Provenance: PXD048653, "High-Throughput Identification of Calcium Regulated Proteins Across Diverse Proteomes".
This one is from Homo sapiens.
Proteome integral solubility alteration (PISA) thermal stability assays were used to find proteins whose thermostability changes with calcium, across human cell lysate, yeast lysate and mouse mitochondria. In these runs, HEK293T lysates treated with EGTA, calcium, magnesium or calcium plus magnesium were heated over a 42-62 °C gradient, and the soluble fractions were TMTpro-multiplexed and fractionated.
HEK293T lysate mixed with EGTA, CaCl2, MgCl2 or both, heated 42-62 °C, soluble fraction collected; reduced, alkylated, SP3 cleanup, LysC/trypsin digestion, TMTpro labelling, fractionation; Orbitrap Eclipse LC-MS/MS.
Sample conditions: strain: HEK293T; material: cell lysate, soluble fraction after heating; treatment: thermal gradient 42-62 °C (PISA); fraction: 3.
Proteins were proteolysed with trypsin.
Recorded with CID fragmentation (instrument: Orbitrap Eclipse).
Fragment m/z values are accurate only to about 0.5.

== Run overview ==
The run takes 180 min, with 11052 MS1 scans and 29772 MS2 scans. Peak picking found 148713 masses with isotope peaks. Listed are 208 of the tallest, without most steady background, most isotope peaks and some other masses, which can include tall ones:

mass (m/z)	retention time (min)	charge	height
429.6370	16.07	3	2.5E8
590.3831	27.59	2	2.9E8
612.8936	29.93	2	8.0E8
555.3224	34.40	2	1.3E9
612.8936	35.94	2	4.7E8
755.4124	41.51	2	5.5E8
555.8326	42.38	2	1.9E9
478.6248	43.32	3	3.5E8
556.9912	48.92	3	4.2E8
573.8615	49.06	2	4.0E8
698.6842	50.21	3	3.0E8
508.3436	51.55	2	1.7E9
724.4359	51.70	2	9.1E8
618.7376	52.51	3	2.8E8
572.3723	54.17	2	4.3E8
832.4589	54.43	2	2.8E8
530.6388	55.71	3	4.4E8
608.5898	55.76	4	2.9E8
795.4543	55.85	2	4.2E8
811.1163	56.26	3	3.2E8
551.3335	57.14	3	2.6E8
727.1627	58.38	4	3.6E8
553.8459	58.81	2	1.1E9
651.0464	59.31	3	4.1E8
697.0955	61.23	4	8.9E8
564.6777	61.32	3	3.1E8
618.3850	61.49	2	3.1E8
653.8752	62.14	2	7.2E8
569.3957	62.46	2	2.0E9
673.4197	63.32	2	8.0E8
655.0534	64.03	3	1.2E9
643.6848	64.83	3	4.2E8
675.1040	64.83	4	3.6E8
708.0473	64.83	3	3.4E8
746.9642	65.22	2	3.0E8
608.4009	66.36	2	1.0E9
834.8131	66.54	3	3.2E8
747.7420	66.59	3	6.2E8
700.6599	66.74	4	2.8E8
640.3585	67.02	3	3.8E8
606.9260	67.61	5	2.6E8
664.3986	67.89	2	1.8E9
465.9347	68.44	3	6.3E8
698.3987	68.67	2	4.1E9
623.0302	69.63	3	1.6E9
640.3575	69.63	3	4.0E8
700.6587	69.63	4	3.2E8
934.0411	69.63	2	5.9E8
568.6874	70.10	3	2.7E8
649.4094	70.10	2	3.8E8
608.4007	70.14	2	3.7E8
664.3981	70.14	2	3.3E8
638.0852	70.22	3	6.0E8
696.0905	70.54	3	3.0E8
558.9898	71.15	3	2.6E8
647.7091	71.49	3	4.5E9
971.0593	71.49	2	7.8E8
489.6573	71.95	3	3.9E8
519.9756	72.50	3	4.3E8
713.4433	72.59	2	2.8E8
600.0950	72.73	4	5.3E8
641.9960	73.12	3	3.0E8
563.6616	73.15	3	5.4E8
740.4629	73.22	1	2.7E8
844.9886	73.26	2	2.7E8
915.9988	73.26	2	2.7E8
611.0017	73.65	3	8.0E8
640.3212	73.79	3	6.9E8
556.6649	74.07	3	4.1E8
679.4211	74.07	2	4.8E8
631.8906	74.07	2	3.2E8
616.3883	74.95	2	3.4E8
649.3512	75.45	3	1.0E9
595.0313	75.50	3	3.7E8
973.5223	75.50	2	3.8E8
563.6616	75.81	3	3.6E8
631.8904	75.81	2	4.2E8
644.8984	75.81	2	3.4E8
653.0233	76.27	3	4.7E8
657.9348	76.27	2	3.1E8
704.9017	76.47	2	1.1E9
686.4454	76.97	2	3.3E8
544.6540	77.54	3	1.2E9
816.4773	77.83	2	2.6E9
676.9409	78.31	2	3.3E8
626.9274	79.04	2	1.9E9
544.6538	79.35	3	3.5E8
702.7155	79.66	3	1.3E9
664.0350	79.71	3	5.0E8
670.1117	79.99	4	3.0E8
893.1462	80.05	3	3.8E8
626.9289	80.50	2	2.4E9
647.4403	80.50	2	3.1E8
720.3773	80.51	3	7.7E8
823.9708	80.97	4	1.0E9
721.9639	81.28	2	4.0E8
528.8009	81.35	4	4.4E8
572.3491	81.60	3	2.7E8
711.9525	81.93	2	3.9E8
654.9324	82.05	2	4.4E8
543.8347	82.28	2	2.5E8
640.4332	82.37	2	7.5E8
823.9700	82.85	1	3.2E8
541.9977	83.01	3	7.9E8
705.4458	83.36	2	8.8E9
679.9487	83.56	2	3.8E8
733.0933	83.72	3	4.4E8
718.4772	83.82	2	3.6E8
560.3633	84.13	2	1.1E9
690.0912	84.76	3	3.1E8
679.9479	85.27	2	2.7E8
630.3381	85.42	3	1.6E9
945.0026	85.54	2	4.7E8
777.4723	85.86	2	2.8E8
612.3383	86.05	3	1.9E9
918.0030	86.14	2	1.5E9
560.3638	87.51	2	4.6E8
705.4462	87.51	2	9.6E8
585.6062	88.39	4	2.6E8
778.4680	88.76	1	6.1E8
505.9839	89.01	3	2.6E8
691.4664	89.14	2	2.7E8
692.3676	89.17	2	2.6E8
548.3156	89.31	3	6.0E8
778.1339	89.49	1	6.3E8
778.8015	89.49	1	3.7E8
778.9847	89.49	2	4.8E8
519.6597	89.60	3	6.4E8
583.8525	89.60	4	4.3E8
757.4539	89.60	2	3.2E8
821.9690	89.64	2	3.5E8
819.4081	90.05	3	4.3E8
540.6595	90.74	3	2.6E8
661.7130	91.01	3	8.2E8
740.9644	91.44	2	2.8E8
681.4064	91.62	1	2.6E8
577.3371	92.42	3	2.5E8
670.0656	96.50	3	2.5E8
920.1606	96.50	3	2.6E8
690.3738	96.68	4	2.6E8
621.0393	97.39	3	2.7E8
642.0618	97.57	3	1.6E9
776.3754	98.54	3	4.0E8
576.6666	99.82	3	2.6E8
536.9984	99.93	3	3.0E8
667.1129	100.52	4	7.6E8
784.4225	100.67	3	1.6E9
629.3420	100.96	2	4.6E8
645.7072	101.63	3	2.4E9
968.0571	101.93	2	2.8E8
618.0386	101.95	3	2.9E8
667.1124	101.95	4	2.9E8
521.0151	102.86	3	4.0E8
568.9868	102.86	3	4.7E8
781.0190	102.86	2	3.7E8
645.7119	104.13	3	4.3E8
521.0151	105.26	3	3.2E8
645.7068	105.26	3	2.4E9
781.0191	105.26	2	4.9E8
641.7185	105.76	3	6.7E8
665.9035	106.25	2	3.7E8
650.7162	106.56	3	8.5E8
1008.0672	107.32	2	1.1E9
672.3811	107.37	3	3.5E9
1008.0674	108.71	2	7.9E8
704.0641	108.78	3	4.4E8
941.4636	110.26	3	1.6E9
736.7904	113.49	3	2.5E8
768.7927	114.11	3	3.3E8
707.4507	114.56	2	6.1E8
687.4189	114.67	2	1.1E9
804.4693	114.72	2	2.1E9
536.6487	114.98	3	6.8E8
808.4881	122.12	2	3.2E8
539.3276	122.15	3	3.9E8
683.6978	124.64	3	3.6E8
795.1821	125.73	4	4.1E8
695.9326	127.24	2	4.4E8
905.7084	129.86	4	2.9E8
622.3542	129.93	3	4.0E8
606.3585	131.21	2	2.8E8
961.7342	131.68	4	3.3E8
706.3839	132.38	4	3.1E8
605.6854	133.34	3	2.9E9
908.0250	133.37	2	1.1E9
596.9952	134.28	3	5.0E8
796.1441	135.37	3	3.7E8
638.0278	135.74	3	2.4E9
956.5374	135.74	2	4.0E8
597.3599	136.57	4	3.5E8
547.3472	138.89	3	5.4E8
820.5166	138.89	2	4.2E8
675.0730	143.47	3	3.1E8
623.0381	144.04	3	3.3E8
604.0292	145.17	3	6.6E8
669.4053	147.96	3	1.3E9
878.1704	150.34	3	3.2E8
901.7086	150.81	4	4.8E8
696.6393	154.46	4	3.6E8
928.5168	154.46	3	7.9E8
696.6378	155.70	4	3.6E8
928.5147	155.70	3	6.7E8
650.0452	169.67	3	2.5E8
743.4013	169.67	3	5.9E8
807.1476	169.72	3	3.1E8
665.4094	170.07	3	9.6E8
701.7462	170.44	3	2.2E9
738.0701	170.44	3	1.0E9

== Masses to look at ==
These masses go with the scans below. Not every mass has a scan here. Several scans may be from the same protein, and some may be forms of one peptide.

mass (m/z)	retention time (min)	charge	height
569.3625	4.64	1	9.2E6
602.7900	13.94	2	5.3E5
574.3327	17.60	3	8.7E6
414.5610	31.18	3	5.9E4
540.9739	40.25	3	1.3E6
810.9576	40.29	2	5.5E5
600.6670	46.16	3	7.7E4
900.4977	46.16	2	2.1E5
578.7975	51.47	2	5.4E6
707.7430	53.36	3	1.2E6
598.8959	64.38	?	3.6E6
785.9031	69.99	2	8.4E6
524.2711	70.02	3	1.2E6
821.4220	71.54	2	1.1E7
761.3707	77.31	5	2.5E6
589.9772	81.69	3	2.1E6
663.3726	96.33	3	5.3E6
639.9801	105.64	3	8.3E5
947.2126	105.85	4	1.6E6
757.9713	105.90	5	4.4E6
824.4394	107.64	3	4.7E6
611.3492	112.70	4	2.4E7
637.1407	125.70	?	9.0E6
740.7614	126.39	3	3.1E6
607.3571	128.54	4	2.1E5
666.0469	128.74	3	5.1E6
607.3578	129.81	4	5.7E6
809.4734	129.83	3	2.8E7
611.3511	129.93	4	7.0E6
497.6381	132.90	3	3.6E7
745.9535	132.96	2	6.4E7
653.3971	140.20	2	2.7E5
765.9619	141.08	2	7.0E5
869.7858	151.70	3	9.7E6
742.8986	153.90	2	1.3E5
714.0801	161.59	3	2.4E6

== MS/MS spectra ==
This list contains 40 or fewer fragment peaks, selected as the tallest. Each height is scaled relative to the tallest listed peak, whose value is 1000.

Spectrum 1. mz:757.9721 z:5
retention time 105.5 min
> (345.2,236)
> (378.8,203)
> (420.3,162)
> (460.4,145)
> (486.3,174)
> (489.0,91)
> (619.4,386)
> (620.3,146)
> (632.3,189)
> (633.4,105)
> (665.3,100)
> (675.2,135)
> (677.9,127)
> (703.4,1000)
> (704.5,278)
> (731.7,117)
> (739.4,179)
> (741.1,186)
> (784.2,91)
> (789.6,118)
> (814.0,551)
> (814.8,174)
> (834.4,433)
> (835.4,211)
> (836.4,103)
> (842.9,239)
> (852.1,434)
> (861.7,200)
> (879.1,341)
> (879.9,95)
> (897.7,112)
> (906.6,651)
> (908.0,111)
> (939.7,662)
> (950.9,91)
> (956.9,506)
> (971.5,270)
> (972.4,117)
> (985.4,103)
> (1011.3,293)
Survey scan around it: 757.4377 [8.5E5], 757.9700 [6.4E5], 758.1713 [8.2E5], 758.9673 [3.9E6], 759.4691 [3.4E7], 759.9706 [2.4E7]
Fragment matches:
703.4 → y7
956.9 → y25 3+
852.1 → b19 3+
834.4 → y8
619.4 → b3
879.1 → b12 2+
704.5 → y7 13C
971.5 → y9
345.2 → y3
835.4 → y8 13C
378.8 → b4 2+
632.3 → y6
739.4 → b4-NH3
486.3 → y9 2+
420.3 → b1
620.3 → b3 13C
460.4 → y4 or b5 2+
972.4 → y9 13C
897.7 → y16 2+
633.4 → y6 13C
489.0 → b6 2+
Proposed peptide: [TMTpro]-DAQHYGGWEHRDVHNIYGLYVHMATADGLR
Posterior probability: 99%
Next best: -
From: Neutral alpha-glucosidase AB (GANAB, Q14697)

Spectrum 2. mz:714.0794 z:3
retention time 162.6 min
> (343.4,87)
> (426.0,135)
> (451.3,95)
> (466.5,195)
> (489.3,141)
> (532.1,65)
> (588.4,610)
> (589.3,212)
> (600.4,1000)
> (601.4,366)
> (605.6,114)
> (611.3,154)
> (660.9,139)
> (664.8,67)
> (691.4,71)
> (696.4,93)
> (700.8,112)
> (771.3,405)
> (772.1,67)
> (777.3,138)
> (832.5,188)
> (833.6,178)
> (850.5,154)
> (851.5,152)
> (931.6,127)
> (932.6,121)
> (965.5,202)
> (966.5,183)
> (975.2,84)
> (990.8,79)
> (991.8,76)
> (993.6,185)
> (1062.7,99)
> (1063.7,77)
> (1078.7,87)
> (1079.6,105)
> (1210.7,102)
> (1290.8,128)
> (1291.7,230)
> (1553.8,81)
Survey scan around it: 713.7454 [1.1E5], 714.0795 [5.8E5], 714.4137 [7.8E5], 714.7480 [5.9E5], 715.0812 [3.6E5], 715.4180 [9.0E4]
Fragment matches:
600.4 → y5
588.4 → b3 or b8 2+
771.3 → b11 2+
601.4 → y5 13C
1291.7 → y11-NH3
965.5 → y8
466.5 → b6 2+
832.5 → b5
850.5 → y7
489.3 → b2
777.3 → y13 2+
426.0 → y7 2+
1290.8 → b9
931.6 → b6
605.6 → y10 2+
1062.7 → b7
696.4 → y6-NH3
1078.7 → y9
343.4 → b4 2+
1063.7 → b7 13C
532.1 → b7 2+
Proposed peptide: [TMTpro]-ALVPFVMIDHIPNTIR
Posterior probability: 99%
Next best: -
From: tRNA (32-2'-O)-methyltransferase regulator THADA (THADA, Q6YHU6)

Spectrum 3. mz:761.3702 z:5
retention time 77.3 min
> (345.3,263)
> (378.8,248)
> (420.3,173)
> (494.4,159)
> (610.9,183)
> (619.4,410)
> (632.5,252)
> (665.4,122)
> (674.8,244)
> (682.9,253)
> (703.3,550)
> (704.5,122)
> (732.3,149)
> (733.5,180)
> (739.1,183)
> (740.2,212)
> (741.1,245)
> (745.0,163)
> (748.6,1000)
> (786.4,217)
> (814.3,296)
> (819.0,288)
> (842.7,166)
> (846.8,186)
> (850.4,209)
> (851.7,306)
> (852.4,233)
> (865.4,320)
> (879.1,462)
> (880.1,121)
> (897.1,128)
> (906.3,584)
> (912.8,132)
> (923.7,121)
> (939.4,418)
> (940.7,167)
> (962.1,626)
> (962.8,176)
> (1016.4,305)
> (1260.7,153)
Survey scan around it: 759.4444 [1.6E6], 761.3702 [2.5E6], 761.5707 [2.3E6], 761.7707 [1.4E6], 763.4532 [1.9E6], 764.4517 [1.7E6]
Fragment matches:
962.1 → y25 3+
906.3 → b20 3+
703.3 → y7
879.1 → b12 2+
939.4 → b21 3+
619.4 → b3
851.7 → b19 3+
1016.4 → y26 3+ or b7-NH3
814.3 → b18 3+
819.0 → y21 3+
345.3 → y3
682.9 → y18 3+
632.5 → y6
378.8 → b4 2+
674.8 → b9 2+
850.4 → y8
420.3 → b1
494.4 → y9 2+
704.5 → y7 13C
Proposed peptide: [TMTpro]-DAQHYGGWEHRDVHNIYGLYVHM[Oxidation]ATADGLR via the M+1 peak
Posterior probability: 95%
Next best: -
From: Neutral alpha-glucosidase AB (GANAB, Q14697)

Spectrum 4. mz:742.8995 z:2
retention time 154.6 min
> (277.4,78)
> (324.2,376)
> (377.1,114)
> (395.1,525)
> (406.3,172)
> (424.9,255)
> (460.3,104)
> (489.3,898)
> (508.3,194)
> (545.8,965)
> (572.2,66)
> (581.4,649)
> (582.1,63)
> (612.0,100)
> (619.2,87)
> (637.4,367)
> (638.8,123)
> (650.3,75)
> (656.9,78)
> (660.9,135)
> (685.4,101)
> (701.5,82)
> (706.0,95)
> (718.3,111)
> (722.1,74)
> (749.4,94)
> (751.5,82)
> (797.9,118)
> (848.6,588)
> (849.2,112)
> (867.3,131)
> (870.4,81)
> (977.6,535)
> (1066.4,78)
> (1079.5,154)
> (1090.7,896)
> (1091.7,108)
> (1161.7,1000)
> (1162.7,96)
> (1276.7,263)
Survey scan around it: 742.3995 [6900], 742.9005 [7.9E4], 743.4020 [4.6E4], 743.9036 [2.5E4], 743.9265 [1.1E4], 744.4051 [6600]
Fragment matches:
1161.7 → b8
1090.7 → b7
848.6 → b5
977.6 → b6
395.1 → y3
324.2 → y2
637.4 → y5
1276.7 → b9
508.3 → y4
406.3 → b1
1079.5 → y9
377.1 → y3-H2O
718.3 → y6-H2O
1091.7 → b7 13C
1162.7 → b8 13C
749.4 → b4
619.2 → y5-H2O
650.3 → b3
Proposed peptide: [TMTpro]-TPFVVEIADW[Trp->Kynurenin]
Posterior probability: 90%
Next best: -
From: Peptidyl-prolyl cis-trans isomerase C (PPIC, P45877)

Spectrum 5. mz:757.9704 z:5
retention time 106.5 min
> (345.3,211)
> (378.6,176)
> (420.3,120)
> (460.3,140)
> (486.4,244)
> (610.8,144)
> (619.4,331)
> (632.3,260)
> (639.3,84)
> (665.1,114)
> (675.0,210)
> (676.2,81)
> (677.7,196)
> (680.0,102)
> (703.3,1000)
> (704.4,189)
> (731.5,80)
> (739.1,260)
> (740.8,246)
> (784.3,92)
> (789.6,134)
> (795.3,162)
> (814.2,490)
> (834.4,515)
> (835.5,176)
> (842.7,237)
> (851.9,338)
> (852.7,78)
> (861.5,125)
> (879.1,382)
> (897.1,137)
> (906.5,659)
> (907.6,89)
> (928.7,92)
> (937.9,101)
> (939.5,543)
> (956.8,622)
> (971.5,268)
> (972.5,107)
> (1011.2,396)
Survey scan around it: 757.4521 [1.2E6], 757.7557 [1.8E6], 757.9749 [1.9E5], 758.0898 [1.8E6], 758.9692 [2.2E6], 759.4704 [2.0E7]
The same precursor as scan 1. Shared peaks include scan 1's b19 3+, y3, y6, y7, y8, y9, y9 2+ and y25 3+.
Fragment matches:
703.3 → y7
906.5 → b20 3+
956.8 → y25 3+
939.5 → b21 3+
834.4 → y8
1011.2 → y26 3+
879.1 → b12 2+
851.9 → b19 3+
619.4 → b3
971.5 → y9
632.3 → y6
486.4 → y9 2+
345.3 → y3
675.0 → b9 2+
677.7 → y18 3+
704.4 → y7 13C
835.5 → y8 13C
795.3 → b17 3+
460.3 → y4
420.3 → b1
972.5 → y9 13C
928.7 → b13 2+
Proposed peptide: [TMTpro]-DAQHYGGWEHRDVHNIYGLYVHMATADGLR
Posterior probability: 99%
Next best: -
From: Neutral alpha-glucosidase AB (GANAB, Q14697)

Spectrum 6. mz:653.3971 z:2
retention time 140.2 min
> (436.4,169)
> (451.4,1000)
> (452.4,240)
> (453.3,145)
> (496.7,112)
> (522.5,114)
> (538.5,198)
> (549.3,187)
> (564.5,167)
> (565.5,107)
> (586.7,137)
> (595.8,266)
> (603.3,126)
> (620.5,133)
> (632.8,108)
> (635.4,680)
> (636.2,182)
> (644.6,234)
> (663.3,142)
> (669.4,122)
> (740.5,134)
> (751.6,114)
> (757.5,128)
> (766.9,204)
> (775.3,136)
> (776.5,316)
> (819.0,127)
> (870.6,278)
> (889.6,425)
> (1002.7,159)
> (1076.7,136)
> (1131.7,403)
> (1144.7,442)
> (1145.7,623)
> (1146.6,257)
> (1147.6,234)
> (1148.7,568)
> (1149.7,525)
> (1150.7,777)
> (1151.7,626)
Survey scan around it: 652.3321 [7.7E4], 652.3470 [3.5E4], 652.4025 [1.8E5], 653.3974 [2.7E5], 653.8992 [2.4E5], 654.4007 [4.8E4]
Fragment matches:
635.4 → a3
889.6 → b5
1131.7 → b7
776.5 → b4
870.6 → y7
644.6 → precursor-H2O 2+
549.3 → b2
436.4 → b1
1002.7 → b6
663.3 → b3
740.5 → y6-NH3
757.5 → y6
Proposed peptide: [TMTpro]-MLNLLLER
Posterior probability: 99%
Next best: -
From: M-phase inducer phosphatase 3 (CDC25C, P30307)

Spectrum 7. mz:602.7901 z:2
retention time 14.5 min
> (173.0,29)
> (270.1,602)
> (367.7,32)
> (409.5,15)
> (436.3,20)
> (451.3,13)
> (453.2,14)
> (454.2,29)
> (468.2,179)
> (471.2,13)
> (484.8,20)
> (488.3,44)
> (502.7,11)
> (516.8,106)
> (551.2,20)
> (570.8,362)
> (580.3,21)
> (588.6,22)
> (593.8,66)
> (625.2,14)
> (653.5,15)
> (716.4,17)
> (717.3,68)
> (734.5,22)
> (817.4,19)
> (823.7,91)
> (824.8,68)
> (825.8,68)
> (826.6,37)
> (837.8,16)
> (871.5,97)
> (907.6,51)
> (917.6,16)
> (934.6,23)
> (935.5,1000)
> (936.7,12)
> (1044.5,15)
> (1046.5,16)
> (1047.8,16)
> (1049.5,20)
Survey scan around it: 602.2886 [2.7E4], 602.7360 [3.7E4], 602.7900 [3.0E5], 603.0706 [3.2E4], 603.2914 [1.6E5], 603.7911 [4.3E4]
Fragment matches:
935.5 → b4
270.1 → y3
468.2 → b4 2+
516.8 → b5 2+
717.3 → b3
593.8 → precursor-H2O 2+
488.3 → y4
173.0 → y2
580.3 → b2
936.7 → b4 13C
Proposed peptide: [TMTpro]-QM[Oxidation]HW[Dioxidation]PPG
Posterior probability: 90%
Next best: -
From: Adenosine 5'-monophosphoramidase HINT1 (HINT1, P49773)

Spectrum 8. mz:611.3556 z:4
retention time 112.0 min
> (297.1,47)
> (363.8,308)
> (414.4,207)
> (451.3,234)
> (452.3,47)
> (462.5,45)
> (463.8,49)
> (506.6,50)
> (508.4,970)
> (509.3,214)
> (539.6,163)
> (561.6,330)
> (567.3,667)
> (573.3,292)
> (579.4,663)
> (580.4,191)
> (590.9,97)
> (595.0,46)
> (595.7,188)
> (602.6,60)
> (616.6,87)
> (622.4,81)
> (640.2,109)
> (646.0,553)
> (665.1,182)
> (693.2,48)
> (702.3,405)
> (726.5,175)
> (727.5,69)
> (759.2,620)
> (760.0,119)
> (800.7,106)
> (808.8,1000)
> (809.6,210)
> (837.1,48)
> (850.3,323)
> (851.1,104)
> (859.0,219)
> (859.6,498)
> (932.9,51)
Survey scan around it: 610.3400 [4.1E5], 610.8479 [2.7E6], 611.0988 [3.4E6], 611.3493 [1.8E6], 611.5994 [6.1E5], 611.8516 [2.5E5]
Fragment matches:
808.8 → b11 2+
508.4 → y2
579.4 → y3
759.2 → b10 2+
702.3 → b9 2+
363.8 → y4 2+
451.3 → y1
859.0 → b12 2+
509.3 → y2 13C
414.4 → y5 2+
726.5 → y4
727.5 → y4 13C
932.9 → b13 2+
463.8 → y6 2+
595.0 → b7 2+
Proposed peptide: [TMTpro]-FRPLQLETINVTM[Oxidation]AGK[TMTpro]
Posterior probability: 99%
Next best: -
From: ATP-dependent DNA helicase Q1 (RECQL, P46063)

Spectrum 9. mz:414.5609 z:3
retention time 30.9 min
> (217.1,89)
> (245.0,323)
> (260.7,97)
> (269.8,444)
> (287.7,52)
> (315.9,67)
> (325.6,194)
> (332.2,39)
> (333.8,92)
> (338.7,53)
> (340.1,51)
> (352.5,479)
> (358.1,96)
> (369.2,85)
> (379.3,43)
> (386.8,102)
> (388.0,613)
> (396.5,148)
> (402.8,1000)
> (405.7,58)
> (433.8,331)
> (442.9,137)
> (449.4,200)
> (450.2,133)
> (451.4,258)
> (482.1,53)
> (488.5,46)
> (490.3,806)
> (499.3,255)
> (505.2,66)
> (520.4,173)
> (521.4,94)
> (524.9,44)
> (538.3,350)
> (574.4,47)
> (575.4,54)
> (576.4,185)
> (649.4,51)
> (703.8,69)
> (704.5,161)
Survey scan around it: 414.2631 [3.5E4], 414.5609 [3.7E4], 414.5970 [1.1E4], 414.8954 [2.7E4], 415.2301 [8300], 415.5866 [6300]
Fragment matches:
352.5 → b6 2+
269.8 → y2 2+
538.3 → y2
245.0 → b2
451.4 → y1
499.3 → y6 2+
576.4 → b5
520.4 → y2-H2O
704.5 → b6
396.5 → b7 2+
442.9 → y5 2+
358.1 → b3
333.8 → y3 2+
217.1 → a2
369.2 → y4 2+
505.2 → b4
340.1 → b3-H2O
649.4 → y3-NH3
Proposed peptide: DEIFAQSK[TMTpro]
Posterior probability: 99%
Next best: -
From: Myosin-10 (MYH10, P35580)

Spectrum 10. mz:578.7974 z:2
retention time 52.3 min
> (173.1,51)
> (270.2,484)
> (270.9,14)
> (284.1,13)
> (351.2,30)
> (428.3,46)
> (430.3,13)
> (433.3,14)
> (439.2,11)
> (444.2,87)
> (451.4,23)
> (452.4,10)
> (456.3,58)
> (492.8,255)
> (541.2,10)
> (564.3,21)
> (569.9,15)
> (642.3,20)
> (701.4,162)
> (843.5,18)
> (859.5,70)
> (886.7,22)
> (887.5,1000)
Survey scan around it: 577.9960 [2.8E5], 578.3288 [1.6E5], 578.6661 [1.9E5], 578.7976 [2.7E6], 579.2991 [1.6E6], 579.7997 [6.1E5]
Relative to scan 7, this peptide measures about 47.99 Da lighter. Shared peaks include scan 7's y2 and y3. Shifted by that mass, divided by the ion's charge: scan 7's b4 to 887.5, b4 2+ to 444.2, b5 2+ to 492.8.
Fragment matches:
887.5 → b4
270.2 → y3
492.8 → b5 2+
701.4 → b3
444.2 → b4 2+
859.5 → a4
456.3 → y4
173.1 → y2
564.3 → b2
433.3 → b1
Proposed peptide: [TMTpro]-QMHWPPG
Posterior probability: 99%
Next best: -
From: Adenosine 5'-monophosphoramidase HINT1 (HINT1, P49773)

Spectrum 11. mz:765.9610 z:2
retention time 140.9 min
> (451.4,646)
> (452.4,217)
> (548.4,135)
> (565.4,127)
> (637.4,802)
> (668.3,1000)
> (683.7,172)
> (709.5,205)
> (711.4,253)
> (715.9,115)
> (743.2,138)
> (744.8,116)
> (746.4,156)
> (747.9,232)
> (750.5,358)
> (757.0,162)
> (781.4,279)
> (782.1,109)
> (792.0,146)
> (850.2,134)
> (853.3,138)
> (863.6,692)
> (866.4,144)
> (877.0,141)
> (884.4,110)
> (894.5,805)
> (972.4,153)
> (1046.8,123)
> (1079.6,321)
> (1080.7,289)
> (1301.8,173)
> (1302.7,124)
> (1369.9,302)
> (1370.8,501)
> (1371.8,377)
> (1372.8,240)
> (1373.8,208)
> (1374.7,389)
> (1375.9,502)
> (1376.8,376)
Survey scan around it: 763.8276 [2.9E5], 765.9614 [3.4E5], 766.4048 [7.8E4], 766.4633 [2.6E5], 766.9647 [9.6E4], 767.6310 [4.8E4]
Fragment matches:
668.3 → b3
894.5 → b5
637.4 → y2
863.6 → y4
451.4 → y1
750.5 → y3
1079.6 → y6
1080.7 → b6
781.4 → b4
757.0 → precursor-H2O 2+
Proposed peptide: [TMTpro]-FTDLIWK[TMTpro]
Posterior probability: 99%
Next best: -
From: Brefeldin A-inhibited guanine nucleotide-exchange protein 3 (ARFGEF3, Q5TH69)

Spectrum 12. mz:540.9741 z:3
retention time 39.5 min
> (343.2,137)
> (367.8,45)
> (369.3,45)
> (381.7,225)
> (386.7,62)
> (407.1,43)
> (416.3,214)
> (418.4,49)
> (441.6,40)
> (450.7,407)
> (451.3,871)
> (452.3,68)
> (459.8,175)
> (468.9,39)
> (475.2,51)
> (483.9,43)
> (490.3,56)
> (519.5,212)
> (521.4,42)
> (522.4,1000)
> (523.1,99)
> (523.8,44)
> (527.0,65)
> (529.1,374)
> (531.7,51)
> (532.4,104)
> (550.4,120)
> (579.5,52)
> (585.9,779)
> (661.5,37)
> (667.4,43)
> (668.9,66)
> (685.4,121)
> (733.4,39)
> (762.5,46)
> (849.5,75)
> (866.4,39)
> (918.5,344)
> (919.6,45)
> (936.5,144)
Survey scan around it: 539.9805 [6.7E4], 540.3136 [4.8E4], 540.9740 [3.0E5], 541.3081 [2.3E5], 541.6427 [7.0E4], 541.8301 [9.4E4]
Fragment matches:
522.4 → y2
451.3 → y1
585.9 → b8 2+
918.5 → b6-H2O
381.7 → b4 2+
416.3 → b5-H2O 2+
459.8 → b6-H2O 2+
936.5 → b6
343.2 → y3 2+
685.4 → y3
550.4 → b7 2+
849.5 → b5
452.3 → y1 13C
386.7 → y4 2+
418.4 → b1
762.5 → b4
919.6 → b6-H2O 13C
667.4 → y3-H2O
468.9 → b6 2+
661.5 → b3
Proposed peptide: [TMTpro]-LQDTSSYAK[TMTpro]
Posterior probability: 99%
Next best: -
From: Desmoplakin (DSP, P15924)

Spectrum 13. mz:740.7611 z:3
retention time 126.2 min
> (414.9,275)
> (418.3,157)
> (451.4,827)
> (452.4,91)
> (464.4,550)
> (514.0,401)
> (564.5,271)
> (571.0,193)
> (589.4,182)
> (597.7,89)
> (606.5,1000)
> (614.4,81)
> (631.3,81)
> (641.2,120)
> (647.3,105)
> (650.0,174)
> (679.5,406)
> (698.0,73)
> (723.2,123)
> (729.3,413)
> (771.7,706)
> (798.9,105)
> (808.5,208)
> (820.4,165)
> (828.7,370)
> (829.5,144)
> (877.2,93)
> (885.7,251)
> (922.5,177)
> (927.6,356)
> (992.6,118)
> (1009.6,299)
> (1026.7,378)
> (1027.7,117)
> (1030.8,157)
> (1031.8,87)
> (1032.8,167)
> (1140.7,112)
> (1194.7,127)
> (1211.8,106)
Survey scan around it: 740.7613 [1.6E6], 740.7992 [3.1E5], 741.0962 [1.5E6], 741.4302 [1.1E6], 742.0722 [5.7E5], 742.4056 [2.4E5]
Fragment matches:
606.5 → b9 2+
451.4 → y1
771.7 → b12 2+
464.4 → b6 2+
679.5 → y3
514.0 → b7 2+
1026.7 → b7
828.7 → b5 or b13 2+
927.6 → b6
1009.6 → y6
564.5 → y2
885.7 → b14 2+
808.5 → y4
571.0 → b8 2+
922.5 → y5
650.0 → b10 2+
418.3 → b1
1194.7 → y8
641.2 → b10-H2O 2+
992.6 → y6-NH3
1027.7 → b7 13C
1140.7 → b8
1211.8 → b9
647.3 → y9 2+
452.4 → y1 13C
597.7 → b9-H2O 2+ or y8 2+
614.4 → b3
698.0 → b11-H2O 2+
Proposed peptide: [TMTpro]-LPVDVVVNASNEDLK[TMTpro]
Posterior probability: 99%
Next best: -
From: Protein mono-ADP-ribosyltransferase PARP14 (PARP14, Q460N5)

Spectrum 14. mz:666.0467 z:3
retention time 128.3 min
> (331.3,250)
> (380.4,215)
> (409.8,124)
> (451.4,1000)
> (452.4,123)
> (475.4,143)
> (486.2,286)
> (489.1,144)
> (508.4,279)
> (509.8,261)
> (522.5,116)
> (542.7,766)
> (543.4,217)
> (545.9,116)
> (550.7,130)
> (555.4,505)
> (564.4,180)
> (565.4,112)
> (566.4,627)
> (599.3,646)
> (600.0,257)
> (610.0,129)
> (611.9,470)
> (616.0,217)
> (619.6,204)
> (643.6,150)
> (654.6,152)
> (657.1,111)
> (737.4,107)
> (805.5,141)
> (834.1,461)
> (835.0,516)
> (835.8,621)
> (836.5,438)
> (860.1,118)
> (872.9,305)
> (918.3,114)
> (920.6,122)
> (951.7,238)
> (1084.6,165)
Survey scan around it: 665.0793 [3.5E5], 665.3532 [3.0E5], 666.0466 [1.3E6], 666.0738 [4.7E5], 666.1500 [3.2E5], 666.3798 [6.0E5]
Fragment matches:
451.4 → y1
555.4 → b7 2+
611.9 → b8 2+
836.5 → b5
331.3 → y3 2+
564.4 → y2
475.4 → b6 2+
452.4 → y1 13C
Proposed peptide: [TMTpro]-DEETGLC[Carbamidomethyl]LLPLK[TMTpro]
Posterior probability: 75%
Next best: anything else, probability 25%
From: Desmoplakin (DSP, P15924), if the peptide is right

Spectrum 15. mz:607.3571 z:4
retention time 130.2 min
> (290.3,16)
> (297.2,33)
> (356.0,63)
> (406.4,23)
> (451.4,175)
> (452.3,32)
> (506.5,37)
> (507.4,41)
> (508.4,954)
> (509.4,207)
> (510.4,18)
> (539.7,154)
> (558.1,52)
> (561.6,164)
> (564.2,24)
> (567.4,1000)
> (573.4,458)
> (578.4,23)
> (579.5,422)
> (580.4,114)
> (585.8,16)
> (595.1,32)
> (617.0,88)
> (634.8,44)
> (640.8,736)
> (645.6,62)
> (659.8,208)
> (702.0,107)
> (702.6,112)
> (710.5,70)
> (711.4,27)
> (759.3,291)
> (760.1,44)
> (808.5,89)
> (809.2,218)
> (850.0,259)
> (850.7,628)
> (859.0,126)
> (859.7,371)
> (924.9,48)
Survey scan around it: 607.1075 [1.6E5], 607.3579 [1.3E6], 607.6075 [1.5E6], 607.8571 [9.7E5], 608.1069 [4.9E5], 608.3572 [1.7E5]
Against scan 8, this peptide measures about 15.99 Da lighter. Recurring here: that scan's b7 2+, b9 2+, b10 2+, b11 2+, b12 2+, y1, y2 and y3. Shifted by that mass, divided by the ion's charge: that scan's b13 2+ to 924.9, y4 to 710.5, y4 2+ to 356.0, y5 2+ to 406.4.
Fragment matches:
508.4 → y2
579.5 → y3
759.3 → b10 2+
850.0 → b12-H2O 2+
509.4 → y2 13C
451.4 → y1
859.0 → b12 2+
702.0 → b9 2+
808.5 → b11 2+
710.5 → y4
356.0 → y4 2+
645.6 → b8 2+
924.9 → b13 2+
595.1 → b7 2+
711.4 → y4 13C
406.4 → y5 2+
Proposed peptide: [TMTpro]-FRPLQLETINVTMAGK[TMTpro]
Posterior probability: 99%
Next best: -
From: ATP-dependent DNA helicase Q1 (RECQL, P46063)

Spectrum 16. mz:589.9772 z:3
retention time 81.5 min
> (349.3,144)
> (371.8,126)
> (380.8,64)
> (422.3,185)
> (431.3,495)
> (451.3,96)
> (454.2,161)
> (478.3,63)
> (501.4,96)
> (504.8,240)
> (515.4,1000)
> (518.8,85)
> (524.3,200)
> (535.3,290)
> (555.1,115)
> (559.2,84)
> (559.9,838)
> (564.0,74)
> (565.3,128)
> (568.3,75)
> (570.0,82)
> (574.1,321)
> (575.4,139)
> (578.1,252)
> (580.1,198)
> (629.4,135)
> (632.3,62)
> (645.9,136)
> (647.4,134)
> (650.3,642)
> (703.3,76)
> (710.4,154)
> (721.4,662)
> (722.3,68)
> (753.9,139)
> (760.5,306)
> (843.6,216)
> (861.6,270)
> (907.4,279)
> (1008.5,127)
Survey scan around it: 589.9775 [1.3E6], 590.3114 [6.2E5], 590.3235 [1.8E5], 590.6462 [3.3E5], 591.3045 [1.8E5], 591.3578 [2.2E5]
Fragment matches:
515.4 → b7-H2O 2+
559.9 → b8 2+
721.4 → y7
650.3 → y6
431.3 → b6 2+
760.5 → b5
535.3 → y5
907.4 → y8
861.6 → b6
504.8 → y9 2+
843.6 → b6-H2O
524.3 → b7 2+
454.2 → y8 2+
710.4 → b11 2+
349.3 → y3
753.9 → b12 2+
645.9 → b10 2+
629.4 → b4-H2O
647.4 → b4
1008.5 → y9
703.3 → y7-H2O
722.3 → y7 13C
380.8 → b5 2+
478.3 → y4
632.3 → y6-H2O
Proposed peptide: [TMTpro]-LAASITWADGESSR
Posterior probability: 99%
Next best: -
From: Protein Shroom2 (SHROOM2, Q13796)

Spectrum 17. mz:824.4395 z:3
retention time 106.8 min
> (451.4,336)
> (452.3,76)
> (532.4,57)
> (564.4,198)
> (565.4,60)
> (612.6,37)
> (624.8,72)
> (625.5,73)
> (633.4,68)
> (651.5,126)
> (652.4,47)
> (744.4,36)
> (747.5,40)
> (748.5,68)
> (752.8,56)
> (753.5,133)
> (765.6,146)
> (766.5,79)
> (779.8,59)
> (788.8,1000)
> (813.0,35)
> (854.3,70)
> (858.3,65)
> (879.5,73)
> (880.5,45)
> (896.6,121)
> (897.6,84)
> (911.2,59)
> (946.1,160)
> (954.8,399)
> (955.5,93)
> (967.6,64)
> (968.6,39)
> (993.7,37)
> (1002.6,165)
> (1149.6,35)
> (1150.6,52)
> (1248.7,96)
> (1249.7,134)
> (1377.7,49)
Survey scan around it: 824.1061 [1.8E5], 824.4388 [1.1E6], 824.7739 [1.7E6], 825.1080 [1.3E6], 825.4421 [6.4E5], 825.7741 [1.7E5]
Fragment matches:
788.8 → b12 2+
954.8 → b15 2+
451.4 → y1
564.4 → y2
765.6 → y4
651.5 → y3
896.6 → y5
1248.7 → b9
897.6 → y5 13C
766.5 → y4 13C
452.3 → y1 13C
879.5 → y5-NH3
748.5 → y4-NH3
967.6 → y6
565.4 → y2 13C
532.4 → b2
652.4 → y3 13C
880.5 → y5-NH3 13C
747.5 → y4-H2O
968.6 → y6 13C
612.6 → y8 2+
1149.6 → b8
Proposed peptide: [TMTpro]-NITGTDDQVQQAMNSLK[TMTpro]
Posterior probability: 99%
Next best: -
From: Pseudouridylate synthase 7 homolog (PUS7, Q96PZ0)

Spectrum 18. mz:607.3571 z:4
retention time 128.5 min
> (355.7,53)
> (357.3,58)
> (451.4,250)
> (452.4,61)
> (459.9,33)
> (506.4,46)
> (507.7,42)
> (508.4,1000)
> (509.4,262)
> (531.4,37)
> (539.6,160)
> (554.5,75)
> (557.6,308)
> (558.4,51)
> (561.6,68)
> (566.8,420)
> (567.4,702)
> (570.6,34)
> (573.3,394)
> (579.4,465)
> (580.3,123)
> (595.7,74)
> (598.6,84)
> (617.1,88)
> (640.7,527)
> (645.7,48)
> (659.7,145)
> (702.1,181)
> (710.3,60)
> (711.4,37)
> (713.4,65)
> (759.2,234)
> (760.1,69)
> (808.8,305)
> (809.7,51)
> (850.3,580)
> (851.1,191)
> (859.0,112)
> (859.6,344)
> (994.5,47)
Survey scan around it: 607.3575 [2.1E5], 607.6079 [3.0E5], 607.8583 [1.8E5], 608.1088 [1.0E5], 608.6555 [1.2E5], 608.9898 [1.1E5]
Same precursor as scan 15, but 2 min earlier. Recurring here: that scan's b10 2+, b11 2+, b12 2+, y1, y2, y3, y4 and y4 2+.
Fragment matches:
508.4 → y2
850.3 → b12-H2O 2+
579.4 → y3
808.8 → b11 2+
509.4 → y2 13C
451.4 → y1
759.2 → b10 2+
702.1 → b9 2+
859.0 → b12 2+
710.3 → y4
355.7 → y4 2+
645.7 → b8 2+
Proposed peptide: [TMTpro]-FRPLQLETINVTMAGK[TMTpro]
Posterior probability: 99%
Next best: -
From: ATP-dependent DNA helicase Q1 (RECQL, P46063)

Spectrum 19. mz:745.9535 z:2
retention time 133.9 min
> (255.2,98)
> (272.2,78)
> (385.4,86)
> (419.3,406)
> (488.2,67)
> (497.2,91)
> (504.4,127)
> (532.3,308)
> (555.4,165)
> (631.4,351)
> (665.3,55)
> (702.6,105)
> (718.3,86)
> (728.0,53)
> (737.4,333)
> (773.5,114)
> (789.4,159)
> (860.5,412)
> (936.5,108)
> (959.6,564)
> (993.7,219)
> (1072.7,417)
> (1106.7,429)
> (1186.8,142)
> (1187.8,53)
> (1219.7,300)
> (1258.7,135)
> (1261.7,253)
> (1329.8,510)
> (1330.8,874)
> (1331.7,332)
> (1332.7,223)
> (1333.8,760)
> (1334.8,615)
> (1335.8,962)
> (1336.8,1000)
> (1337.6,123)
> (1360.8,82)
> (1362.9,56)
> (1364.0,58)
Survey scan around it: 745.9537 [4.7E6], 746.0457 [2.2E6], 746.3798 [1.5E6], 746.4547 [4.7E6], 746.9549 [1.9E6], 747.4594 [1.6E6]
Fragment matches:
959.6 → y9
1106.7 → b8
1072.7 → y10
860.5 → y8
419.3 → b1
631.4 → b3
737.4 → precursor-H2O 2+
532.3 → b2
1219.7 → b9
993.7 → b7
555.4 → y5
789.4 → b5
504.4 → a2
773.5 → y7
936.5 → b6
702.6 → y6
255.2 → y2-NH3
385.4 → y3
718.3 → b4
272.2 → y2
Proposed peptide: [TMTpro]-NIVSAFGIIPR
Posterior probability: 99%
Next best: -
From: Pseudouridylate synthase 7 homolog (PUS7, Q96PZ0)

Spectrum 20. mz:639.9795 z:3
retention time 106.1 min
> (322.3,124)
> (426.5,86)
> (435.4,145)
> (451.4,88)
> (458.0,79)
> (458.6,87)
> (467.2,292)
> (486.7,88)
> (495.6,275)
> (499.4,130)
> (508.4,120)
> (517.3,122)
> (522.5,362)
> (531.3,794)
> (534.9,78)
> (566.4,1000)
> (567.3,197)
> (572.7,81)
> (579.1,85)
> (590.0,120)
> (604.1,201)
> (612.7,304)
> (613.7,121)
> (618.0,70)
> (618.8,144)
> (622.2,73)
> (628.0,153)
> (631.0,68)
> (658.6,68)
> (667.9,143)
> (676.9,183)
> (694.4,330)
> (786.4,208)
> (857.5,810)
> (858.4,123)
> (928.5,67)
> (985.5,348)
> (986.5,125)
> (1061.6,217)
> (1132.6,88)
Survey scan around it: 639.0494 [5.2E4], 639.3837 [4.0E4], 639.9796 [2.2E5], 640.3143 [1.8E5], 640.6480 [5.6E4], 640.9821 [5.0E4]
Fragment matches:
566.4 → y4
857.5 → y6
531.3 → b6 2+
522.5 → b6-H2O 2+
985.5 → y8
694.4 → y5
612.7 → b7 2+
467.2 → b4 2+ or a1
1061.6 → b6
786.4 → b3
604.1 → b7-H2O 2+
567.3 → y4 13C
676.9 → b8 2+
667.9 → b8-H2O 2+
986.5 → y8 13C
322.3 → y2
858.4 → y6 13C
1132.6 → y9
631.0 → y10 2+
658.6 → b2
928.5 → y7
Proposed peptide: [TMTpro]-W[Trp->Kynurenin]YQM[Oxidation]GAYQPFFR
Posterior probability: 85%
Next best: anything else, probability 15%
From: Neutral alpha-glucosidase AB (GANAB, Q14697)

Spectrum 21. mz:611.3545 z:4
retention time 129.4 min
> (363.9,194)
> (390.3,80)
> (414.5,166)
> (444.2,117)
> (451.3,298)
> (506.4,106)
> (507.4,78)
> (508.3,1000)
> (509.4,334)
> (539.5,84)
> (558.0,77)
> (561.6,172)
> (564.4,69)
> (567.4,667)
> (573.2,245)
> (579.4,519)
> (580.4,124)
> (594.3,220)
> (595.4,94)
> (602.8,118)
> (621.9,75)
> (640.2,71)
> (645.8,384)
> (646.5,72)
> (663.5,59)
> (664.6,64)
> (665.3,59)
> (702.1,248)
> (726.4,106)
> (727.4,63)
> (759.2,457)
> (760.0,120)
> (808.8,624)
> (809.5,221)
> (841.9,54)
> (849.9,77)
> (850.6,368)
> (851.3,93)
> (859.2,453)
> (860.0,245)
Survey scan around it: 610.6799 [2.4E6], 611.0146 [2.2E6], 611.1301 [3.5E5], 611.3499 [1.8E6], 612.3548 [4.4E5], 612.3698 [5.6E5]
Same precursor as scan 8, but 17 min later. Shared peaks include scan 8's b11 2+, b12 2+, y1, y2, y3, y4, y4 2+ and y5 2+.
Fragment matches:
508.3 → y2
808.8 → b11 2+
579.4 → y3
759.2 → b10 2+
859.2 → b12 2+
645.8 → b8 2+
509.4 → y2 13C
451.3 → y1
702.1 → b9 2+
809.5 → y5-H2O
363.9 → y4 2+
414.5 → y5 2+
726.4 → y4
664.6 → y15 3+
727.4 → y4 13C
Proposed peptide: [TMTpro]-FRPLQLETINVTM[Oxidation]AGK[TMTpro]
Posterior probability: 99%
Next best: -
From: ATP-dependent DNA helicase Q1 (RECQL, P46063)

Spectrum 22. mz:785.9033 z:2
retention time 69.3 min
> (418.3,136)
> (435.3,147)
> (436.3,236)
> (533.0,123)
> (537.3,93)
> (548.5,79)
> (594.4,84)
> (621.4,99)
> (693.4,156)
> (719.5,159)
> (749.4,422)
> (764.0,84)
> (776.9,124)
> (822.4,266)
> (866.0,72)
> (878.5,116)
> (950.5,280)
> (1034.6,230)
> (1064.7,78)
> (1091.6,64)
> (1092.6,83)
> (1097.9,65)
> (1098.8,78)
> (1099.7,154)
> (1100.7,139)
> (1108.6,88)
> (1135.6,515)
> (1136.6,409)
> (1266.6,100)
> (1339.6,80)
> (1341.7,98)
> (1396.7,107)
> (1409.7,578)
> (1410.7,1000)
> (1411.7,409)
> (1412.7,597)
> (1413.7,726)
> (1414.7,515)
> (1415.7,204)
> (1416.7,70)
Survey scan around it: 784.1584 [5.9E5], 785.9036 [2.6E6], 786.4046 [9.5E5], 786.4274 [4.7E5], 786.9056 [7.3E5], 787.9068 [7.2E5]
Fragment matches:
1135.6 → y9
749.4 → y5
950.5 → b6
822.4 → b5
436.3 → b1
1034.6 → y8
693.4 → b4
435.3 → y3
418.3 → y3-NH3
776.9 → precursor-H2O 2+
878.5 → y6
1396.7 → b9
621.4 → y4
537.3 → b2
1108.6 → a7
594.4 → b3
Proposed peptide: [TMTpro]-MTGVEQWPYR
Posterior probability: 99%
Next best: -
From: T-complex protein 1 subunit gamma (CCT3, P49368)

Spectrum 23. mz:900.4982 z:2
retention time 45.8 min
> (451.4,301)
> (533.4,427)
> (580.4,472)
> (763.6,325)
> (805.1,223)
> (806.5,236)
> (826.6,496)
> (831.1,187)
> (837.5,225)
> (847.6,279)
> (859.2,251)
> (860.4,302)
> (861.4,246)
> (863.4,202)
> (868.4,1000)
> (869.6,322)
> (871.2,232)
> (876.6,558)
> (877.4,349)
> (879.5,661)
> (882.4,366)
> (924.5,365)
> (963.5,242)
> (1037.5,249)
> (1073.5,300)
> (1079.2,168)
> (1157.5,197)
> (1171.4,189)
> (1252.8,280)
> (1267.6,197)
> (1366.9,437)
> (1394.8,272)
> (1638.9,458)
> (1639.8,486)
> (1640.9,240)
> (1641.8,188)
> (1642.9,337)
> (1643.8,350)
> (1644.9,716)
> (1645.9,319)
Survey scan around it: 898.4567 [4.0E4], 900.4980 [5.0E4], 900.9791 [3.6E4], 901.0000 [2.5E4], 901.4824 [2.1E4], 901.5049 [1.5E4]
Fragment matches:
876.6 → b5
580.4 → y2
1366.9 → y9
533.4 → b2
924.5 → y5
877.4 → b5 13C
763.6 → b4
451.4 → y1
1037.5 → y6
963.5 → b6
837.5 → y4
1267.6 → y8
Proposed peptide: [TMTpro]-EVTELSQEEK[TMTpro]
Posterior probability: 99%
Next best: -
From: Transcription factor E2F3 (E2F3, O00716)

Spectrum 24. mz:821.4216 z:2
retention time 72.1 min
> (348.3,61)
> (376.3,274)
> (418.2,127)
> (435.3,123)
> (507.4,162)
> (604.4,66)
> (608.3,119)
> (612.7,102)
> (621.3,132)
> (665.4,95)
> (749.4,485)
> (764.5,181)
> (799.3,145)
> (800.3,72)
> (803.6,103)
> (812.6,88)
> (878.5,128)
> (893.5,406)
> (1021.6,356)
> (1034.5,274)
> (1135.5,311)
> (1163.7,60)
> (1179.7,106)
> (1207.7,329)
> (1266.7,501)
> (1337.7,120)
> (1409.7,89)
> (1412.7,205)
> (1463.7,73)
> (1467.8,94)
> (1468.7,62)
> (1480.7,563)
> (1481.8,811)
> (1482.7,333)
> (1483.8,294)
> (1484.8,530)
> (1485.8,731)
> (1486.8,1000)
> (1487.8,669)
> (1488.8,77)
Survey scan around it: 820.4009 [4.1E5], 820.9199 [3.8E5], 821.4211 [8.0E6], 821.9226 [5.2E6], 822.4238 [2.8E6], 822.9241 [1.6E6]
Relative to scan 22, this peptide measures about 71.04 Da heavier. The peaks in common include that scan's y3, y4, y5, y6, y8 and y9. Shifted by that mass: that scan's b1 to 507.4 (b2 here), b2 to 608.3 (b3 here), b3 to 665.4 (b4 here), b4 to 764.5 (b5 here), b5 to 893.5 (b6 here).
Fragment matches:
1266.7 → y10
749.4 → y5
893.5 → b6
1021.6 → b7
1207.7 → b8
1135.5 → y9
1034.5 → y8
376.3 → b1
764.5 → b5
507.4 → b2
621.3 → y4
878.5 → y6
418.2 → y3-NH3
435.3 → y3
608.3 → b3
1179.7 → a8
665.4 → b4
1467.8 → b10
812.6 → precursor-H2O 2+
604.4 → y4-NH3
1468.7 → b10 13C
348.3 → a1
Proposed peptide: [TMTpro]-AMTGVEQWPYR
Posterior probability: 99%
Next best: -
From: T-complex protein 1 subunit gamma (CCT3, P49368)

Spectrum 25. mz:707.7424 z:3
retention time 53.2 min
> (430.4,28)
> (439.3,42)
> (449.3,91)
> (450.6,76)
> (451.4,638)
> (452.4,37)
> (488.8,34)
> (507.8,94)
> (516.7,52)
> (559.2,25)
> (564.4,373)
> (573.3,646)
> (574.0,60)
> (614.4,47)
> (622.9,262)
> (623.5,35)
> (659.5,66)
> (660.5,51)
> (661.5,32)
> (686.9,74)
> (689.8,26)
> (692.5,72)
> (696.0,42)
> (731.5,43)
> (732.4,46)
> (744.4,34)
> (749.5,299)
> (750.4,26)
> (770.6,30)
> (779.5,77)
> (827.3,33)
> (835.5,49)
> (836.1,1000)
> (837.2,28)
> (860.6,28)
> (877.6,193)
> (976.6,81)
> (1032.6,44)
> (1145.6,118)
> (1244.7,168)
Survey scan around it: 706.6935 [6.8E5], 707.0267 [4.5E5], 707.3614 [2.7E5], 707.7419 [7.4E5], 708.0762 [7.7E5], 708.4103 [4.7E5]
Fragment matches:
836.1 → b14 2+
573.3 → b9 2+
451.4 → y1
564.4 → y2
749.5 → y4
622.9 → b10 2+
877.6 → y5
1244.7 → b10
1145.6 → b9
507.8 → b8-H2O 2+
449.3 → b2
976.6 → y6
686.9 → b11 2+
692.5 → y3
516.7 → b8 2+
1032.6 → b8
439.3 → y5 2+
452.4 → y1 13C
744.4 → b5
860.6 → y5-NH3
750.4 → y4 13C
Proposed peptide: [TMTpro]-GSPPTSSNIVQGQIK[TMTpro]
Posterior probability: 99%
Next best: -
From: WD repeat-containing protein 7 (WDR7, Q9Y4E6)

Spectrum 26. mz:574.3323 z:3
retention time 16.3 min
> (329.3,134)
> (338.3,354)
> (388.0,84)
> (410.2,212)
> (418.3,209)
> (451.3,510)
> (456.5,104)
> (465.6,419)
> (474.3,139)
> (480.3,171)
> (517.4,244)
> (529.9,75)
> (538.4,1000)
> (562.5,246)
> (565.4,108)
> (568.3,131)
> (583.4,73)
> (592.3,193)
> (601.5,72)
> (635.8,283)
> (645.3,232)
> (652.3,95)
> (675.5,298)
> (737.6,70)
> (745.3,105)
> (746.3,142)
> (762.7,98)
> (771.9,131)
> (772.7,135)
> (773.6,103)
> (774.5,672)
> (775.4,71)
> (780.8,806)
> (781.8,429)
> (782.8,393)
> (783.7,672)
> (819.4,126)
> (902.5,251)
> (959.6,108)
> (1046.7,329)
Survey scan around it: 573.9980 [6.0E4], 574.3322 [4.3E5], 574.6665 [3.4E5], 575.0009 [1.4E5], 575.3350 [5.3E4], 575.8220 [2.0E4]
Fragment matches:
538.4 → y2
774.5 → b4
451.3 → y1
338.3 → y3 2+
1046.7 → b7
675.5 → y3
635.8 → b9 2+
902.5 → b5
517.4 → b2
645.3 → b3
410.2 → y5 2+
418.3 → b1
592.3 → b8 2+
480.3 → b6 2+
474.3 → y6 2+
568.3 → precursor-H2O 3+
819.4 → y5
959.6 → b6
652.3 → y9 2+
529.9 → y7-H2O 2+
583.4 → b8-H2O 2+
775.4 → b4 13C
Proposed peptide: [TMTpro]-LVQEQGSHSK[TMTpro]
Posterior probability: 99%
Next best: -
From: Myosin-10 (MYH10, P35580)

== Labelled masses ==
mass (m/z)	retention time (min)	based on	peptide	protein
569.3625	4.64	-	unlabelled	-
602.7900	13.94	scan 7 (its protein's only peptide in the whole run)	[TMTpro]-QM[Oxidation]HW[Dioxidation]PPG	HINT1 (rests on one peptide)
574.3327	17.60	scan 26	[TMTpro]-LVQEQGSHSK[TMTpro]	MYH10
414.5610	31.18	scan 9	DEIFAQSK[TMTpro]	MYH10
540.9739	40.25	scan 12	[TMTpro]-LQDTSSYAK[TMTpro]	DSP
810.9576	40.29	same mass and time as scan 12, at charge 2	[TMTpro]-LQDTSSYAK[TMTpro]	DSP
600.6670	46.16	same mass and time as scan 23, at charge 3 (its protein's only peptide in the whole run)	[TMTpro]-EVTELSQEEK[TMTpro]	E2F3 (rests on one peptide)
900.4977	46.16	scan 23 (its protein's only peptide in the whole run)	[TMTpro]-EVTELSQEEK[TMTpro]	E2F3 (rests on one peptide)
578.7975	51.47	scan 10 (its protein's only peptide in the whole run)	[TMTpro]-QMHWPPG	HINT1 (rests on one peptide)
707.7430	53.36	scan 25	[TMTpro]-GSPPTSSNIVQGQIK[TMTpro]	WDR7
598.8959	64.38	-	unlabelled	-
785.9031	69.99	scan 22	[TMTpro]-MTGVEQWPYR	CCT3
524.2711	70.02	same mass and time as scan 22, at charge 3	[TMTpro]-MTGVEQWPYR	CCT3
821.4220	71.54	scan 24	[TMTpro]-AMTGVEQWPYR	CCT3
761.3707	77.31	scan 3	[TMTpro]-DAQHYGGWEHRDVHNIYGLYVHM[Oxidation]ATADGLR via the M+1 peak	GANAB
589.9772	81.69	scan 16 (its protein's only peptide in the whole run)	[TMTpro]-LAASITWADGESSR	SHROOM2 (rests on one peptide)
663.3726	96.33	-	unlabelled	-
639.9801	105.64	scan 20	[TMTpro]-W[Trp->Kynurenin]YQM[Oxidation]GAYQPFFR	GANAB
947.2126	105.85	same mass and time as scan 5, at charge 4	[TMTpro]-DAQHYGGWEHRDVHNIYGLYVHMATADGLR	GANAB
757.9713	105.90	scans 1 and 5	[TMTpro]-DAQHYGGWEHRDVHNIYGLYVHMATADGLR	GANAB
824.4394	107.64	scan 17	[TMTpro]-NITGTDDQVQQAMNSLK[TMTpro]	PUS7
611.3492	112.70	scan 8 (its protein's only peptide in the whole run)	[TMTpro]-FRPLQLETINVTM[Oxidation]AGK[TMTpro]	RECQL (rests on one peptide)
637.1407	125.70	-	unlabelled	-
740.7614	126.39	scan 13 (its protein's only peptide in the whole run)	[TMTpro]-LPVDVVVNASNEDLK[TMTpro]	PARP14 (rests on one peptide)
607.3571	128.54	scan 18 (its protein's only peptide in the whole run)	[TMTpro]-FRPLQLETINVTMAGK[TMTpro]	RECQL (rests on one peptide)
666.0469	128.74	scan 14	[TMTpro]-DEETGLC[Carbamidomethyl]LLPLK[TMTpro] (uncertain)	DSP, if the peptide is right
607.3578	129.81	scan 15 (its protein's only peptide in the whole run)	[TMTpro]-FRPLQLETINVTMAGK[TMTpro]	RECQL (rests on one peptide)
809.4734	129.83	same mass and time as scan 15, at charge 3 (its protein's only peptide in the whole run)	[TMTpro]-FRPLQLETINVTMAGK[TMTpro]	RECQL (rests on one peptide)
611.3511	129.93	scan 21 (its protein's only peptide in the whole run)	[TMTpro]-FRPLQLETINVTM[Oxidation]AGK[TMTpro]	RECQL (rests on one peptide)
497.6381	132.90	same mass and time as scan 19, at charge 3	[TMTpro]-NIVSAFGIIPR	PUS7
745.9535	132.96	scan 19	[TMTpro]-NIVSAFGIIPR	PUS7
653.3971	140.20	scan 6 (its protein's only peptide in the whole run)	[TMTpro]-MLNLLLER	CDC25C (rests on one peptide)
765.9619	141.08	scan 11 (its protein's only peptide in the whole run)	[TMTpro]-FTDLIWK[TMTpro]	ARFGEF3 (rests on one peptide)
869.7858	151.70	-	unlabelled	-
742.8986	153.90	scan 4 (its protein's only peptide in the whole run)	[TMTpro]-TPFVVEIADW[Trp->Kynurenin]	PPIC (rests on one peptide)
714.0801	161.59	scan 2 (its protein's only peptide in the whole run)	[TMTpro]-ALVPFVMIDHIPNTIR	THADA (rests on one peptide)

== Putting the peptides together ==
- Scans 1, 3, 5 and 20: 2 peptides of Neutral alpha-glucosidase AB (GANAB, Q14697). These scans cover residues 559-588 and 663-674 of its 944 residues.
- Scans 9 and 26: 2 peptides of Myosin-10 (MYH10, P35580). These scans cover residues 553-562 and 1669-1676 of its 1976 residues.
- Scans 17 and 19: 2 peptides of Pseudouridylate synthase 7 homolog (PUS7, Q96PZ0). These scans cover residues 351-367 and 459-469 of its 661 residues.
- Scans 22 and 24: 2 peptides of T-complex protein 1 subunit gamma (CCT3, P49368). These scans cover residues 428-438 of its 545 residues.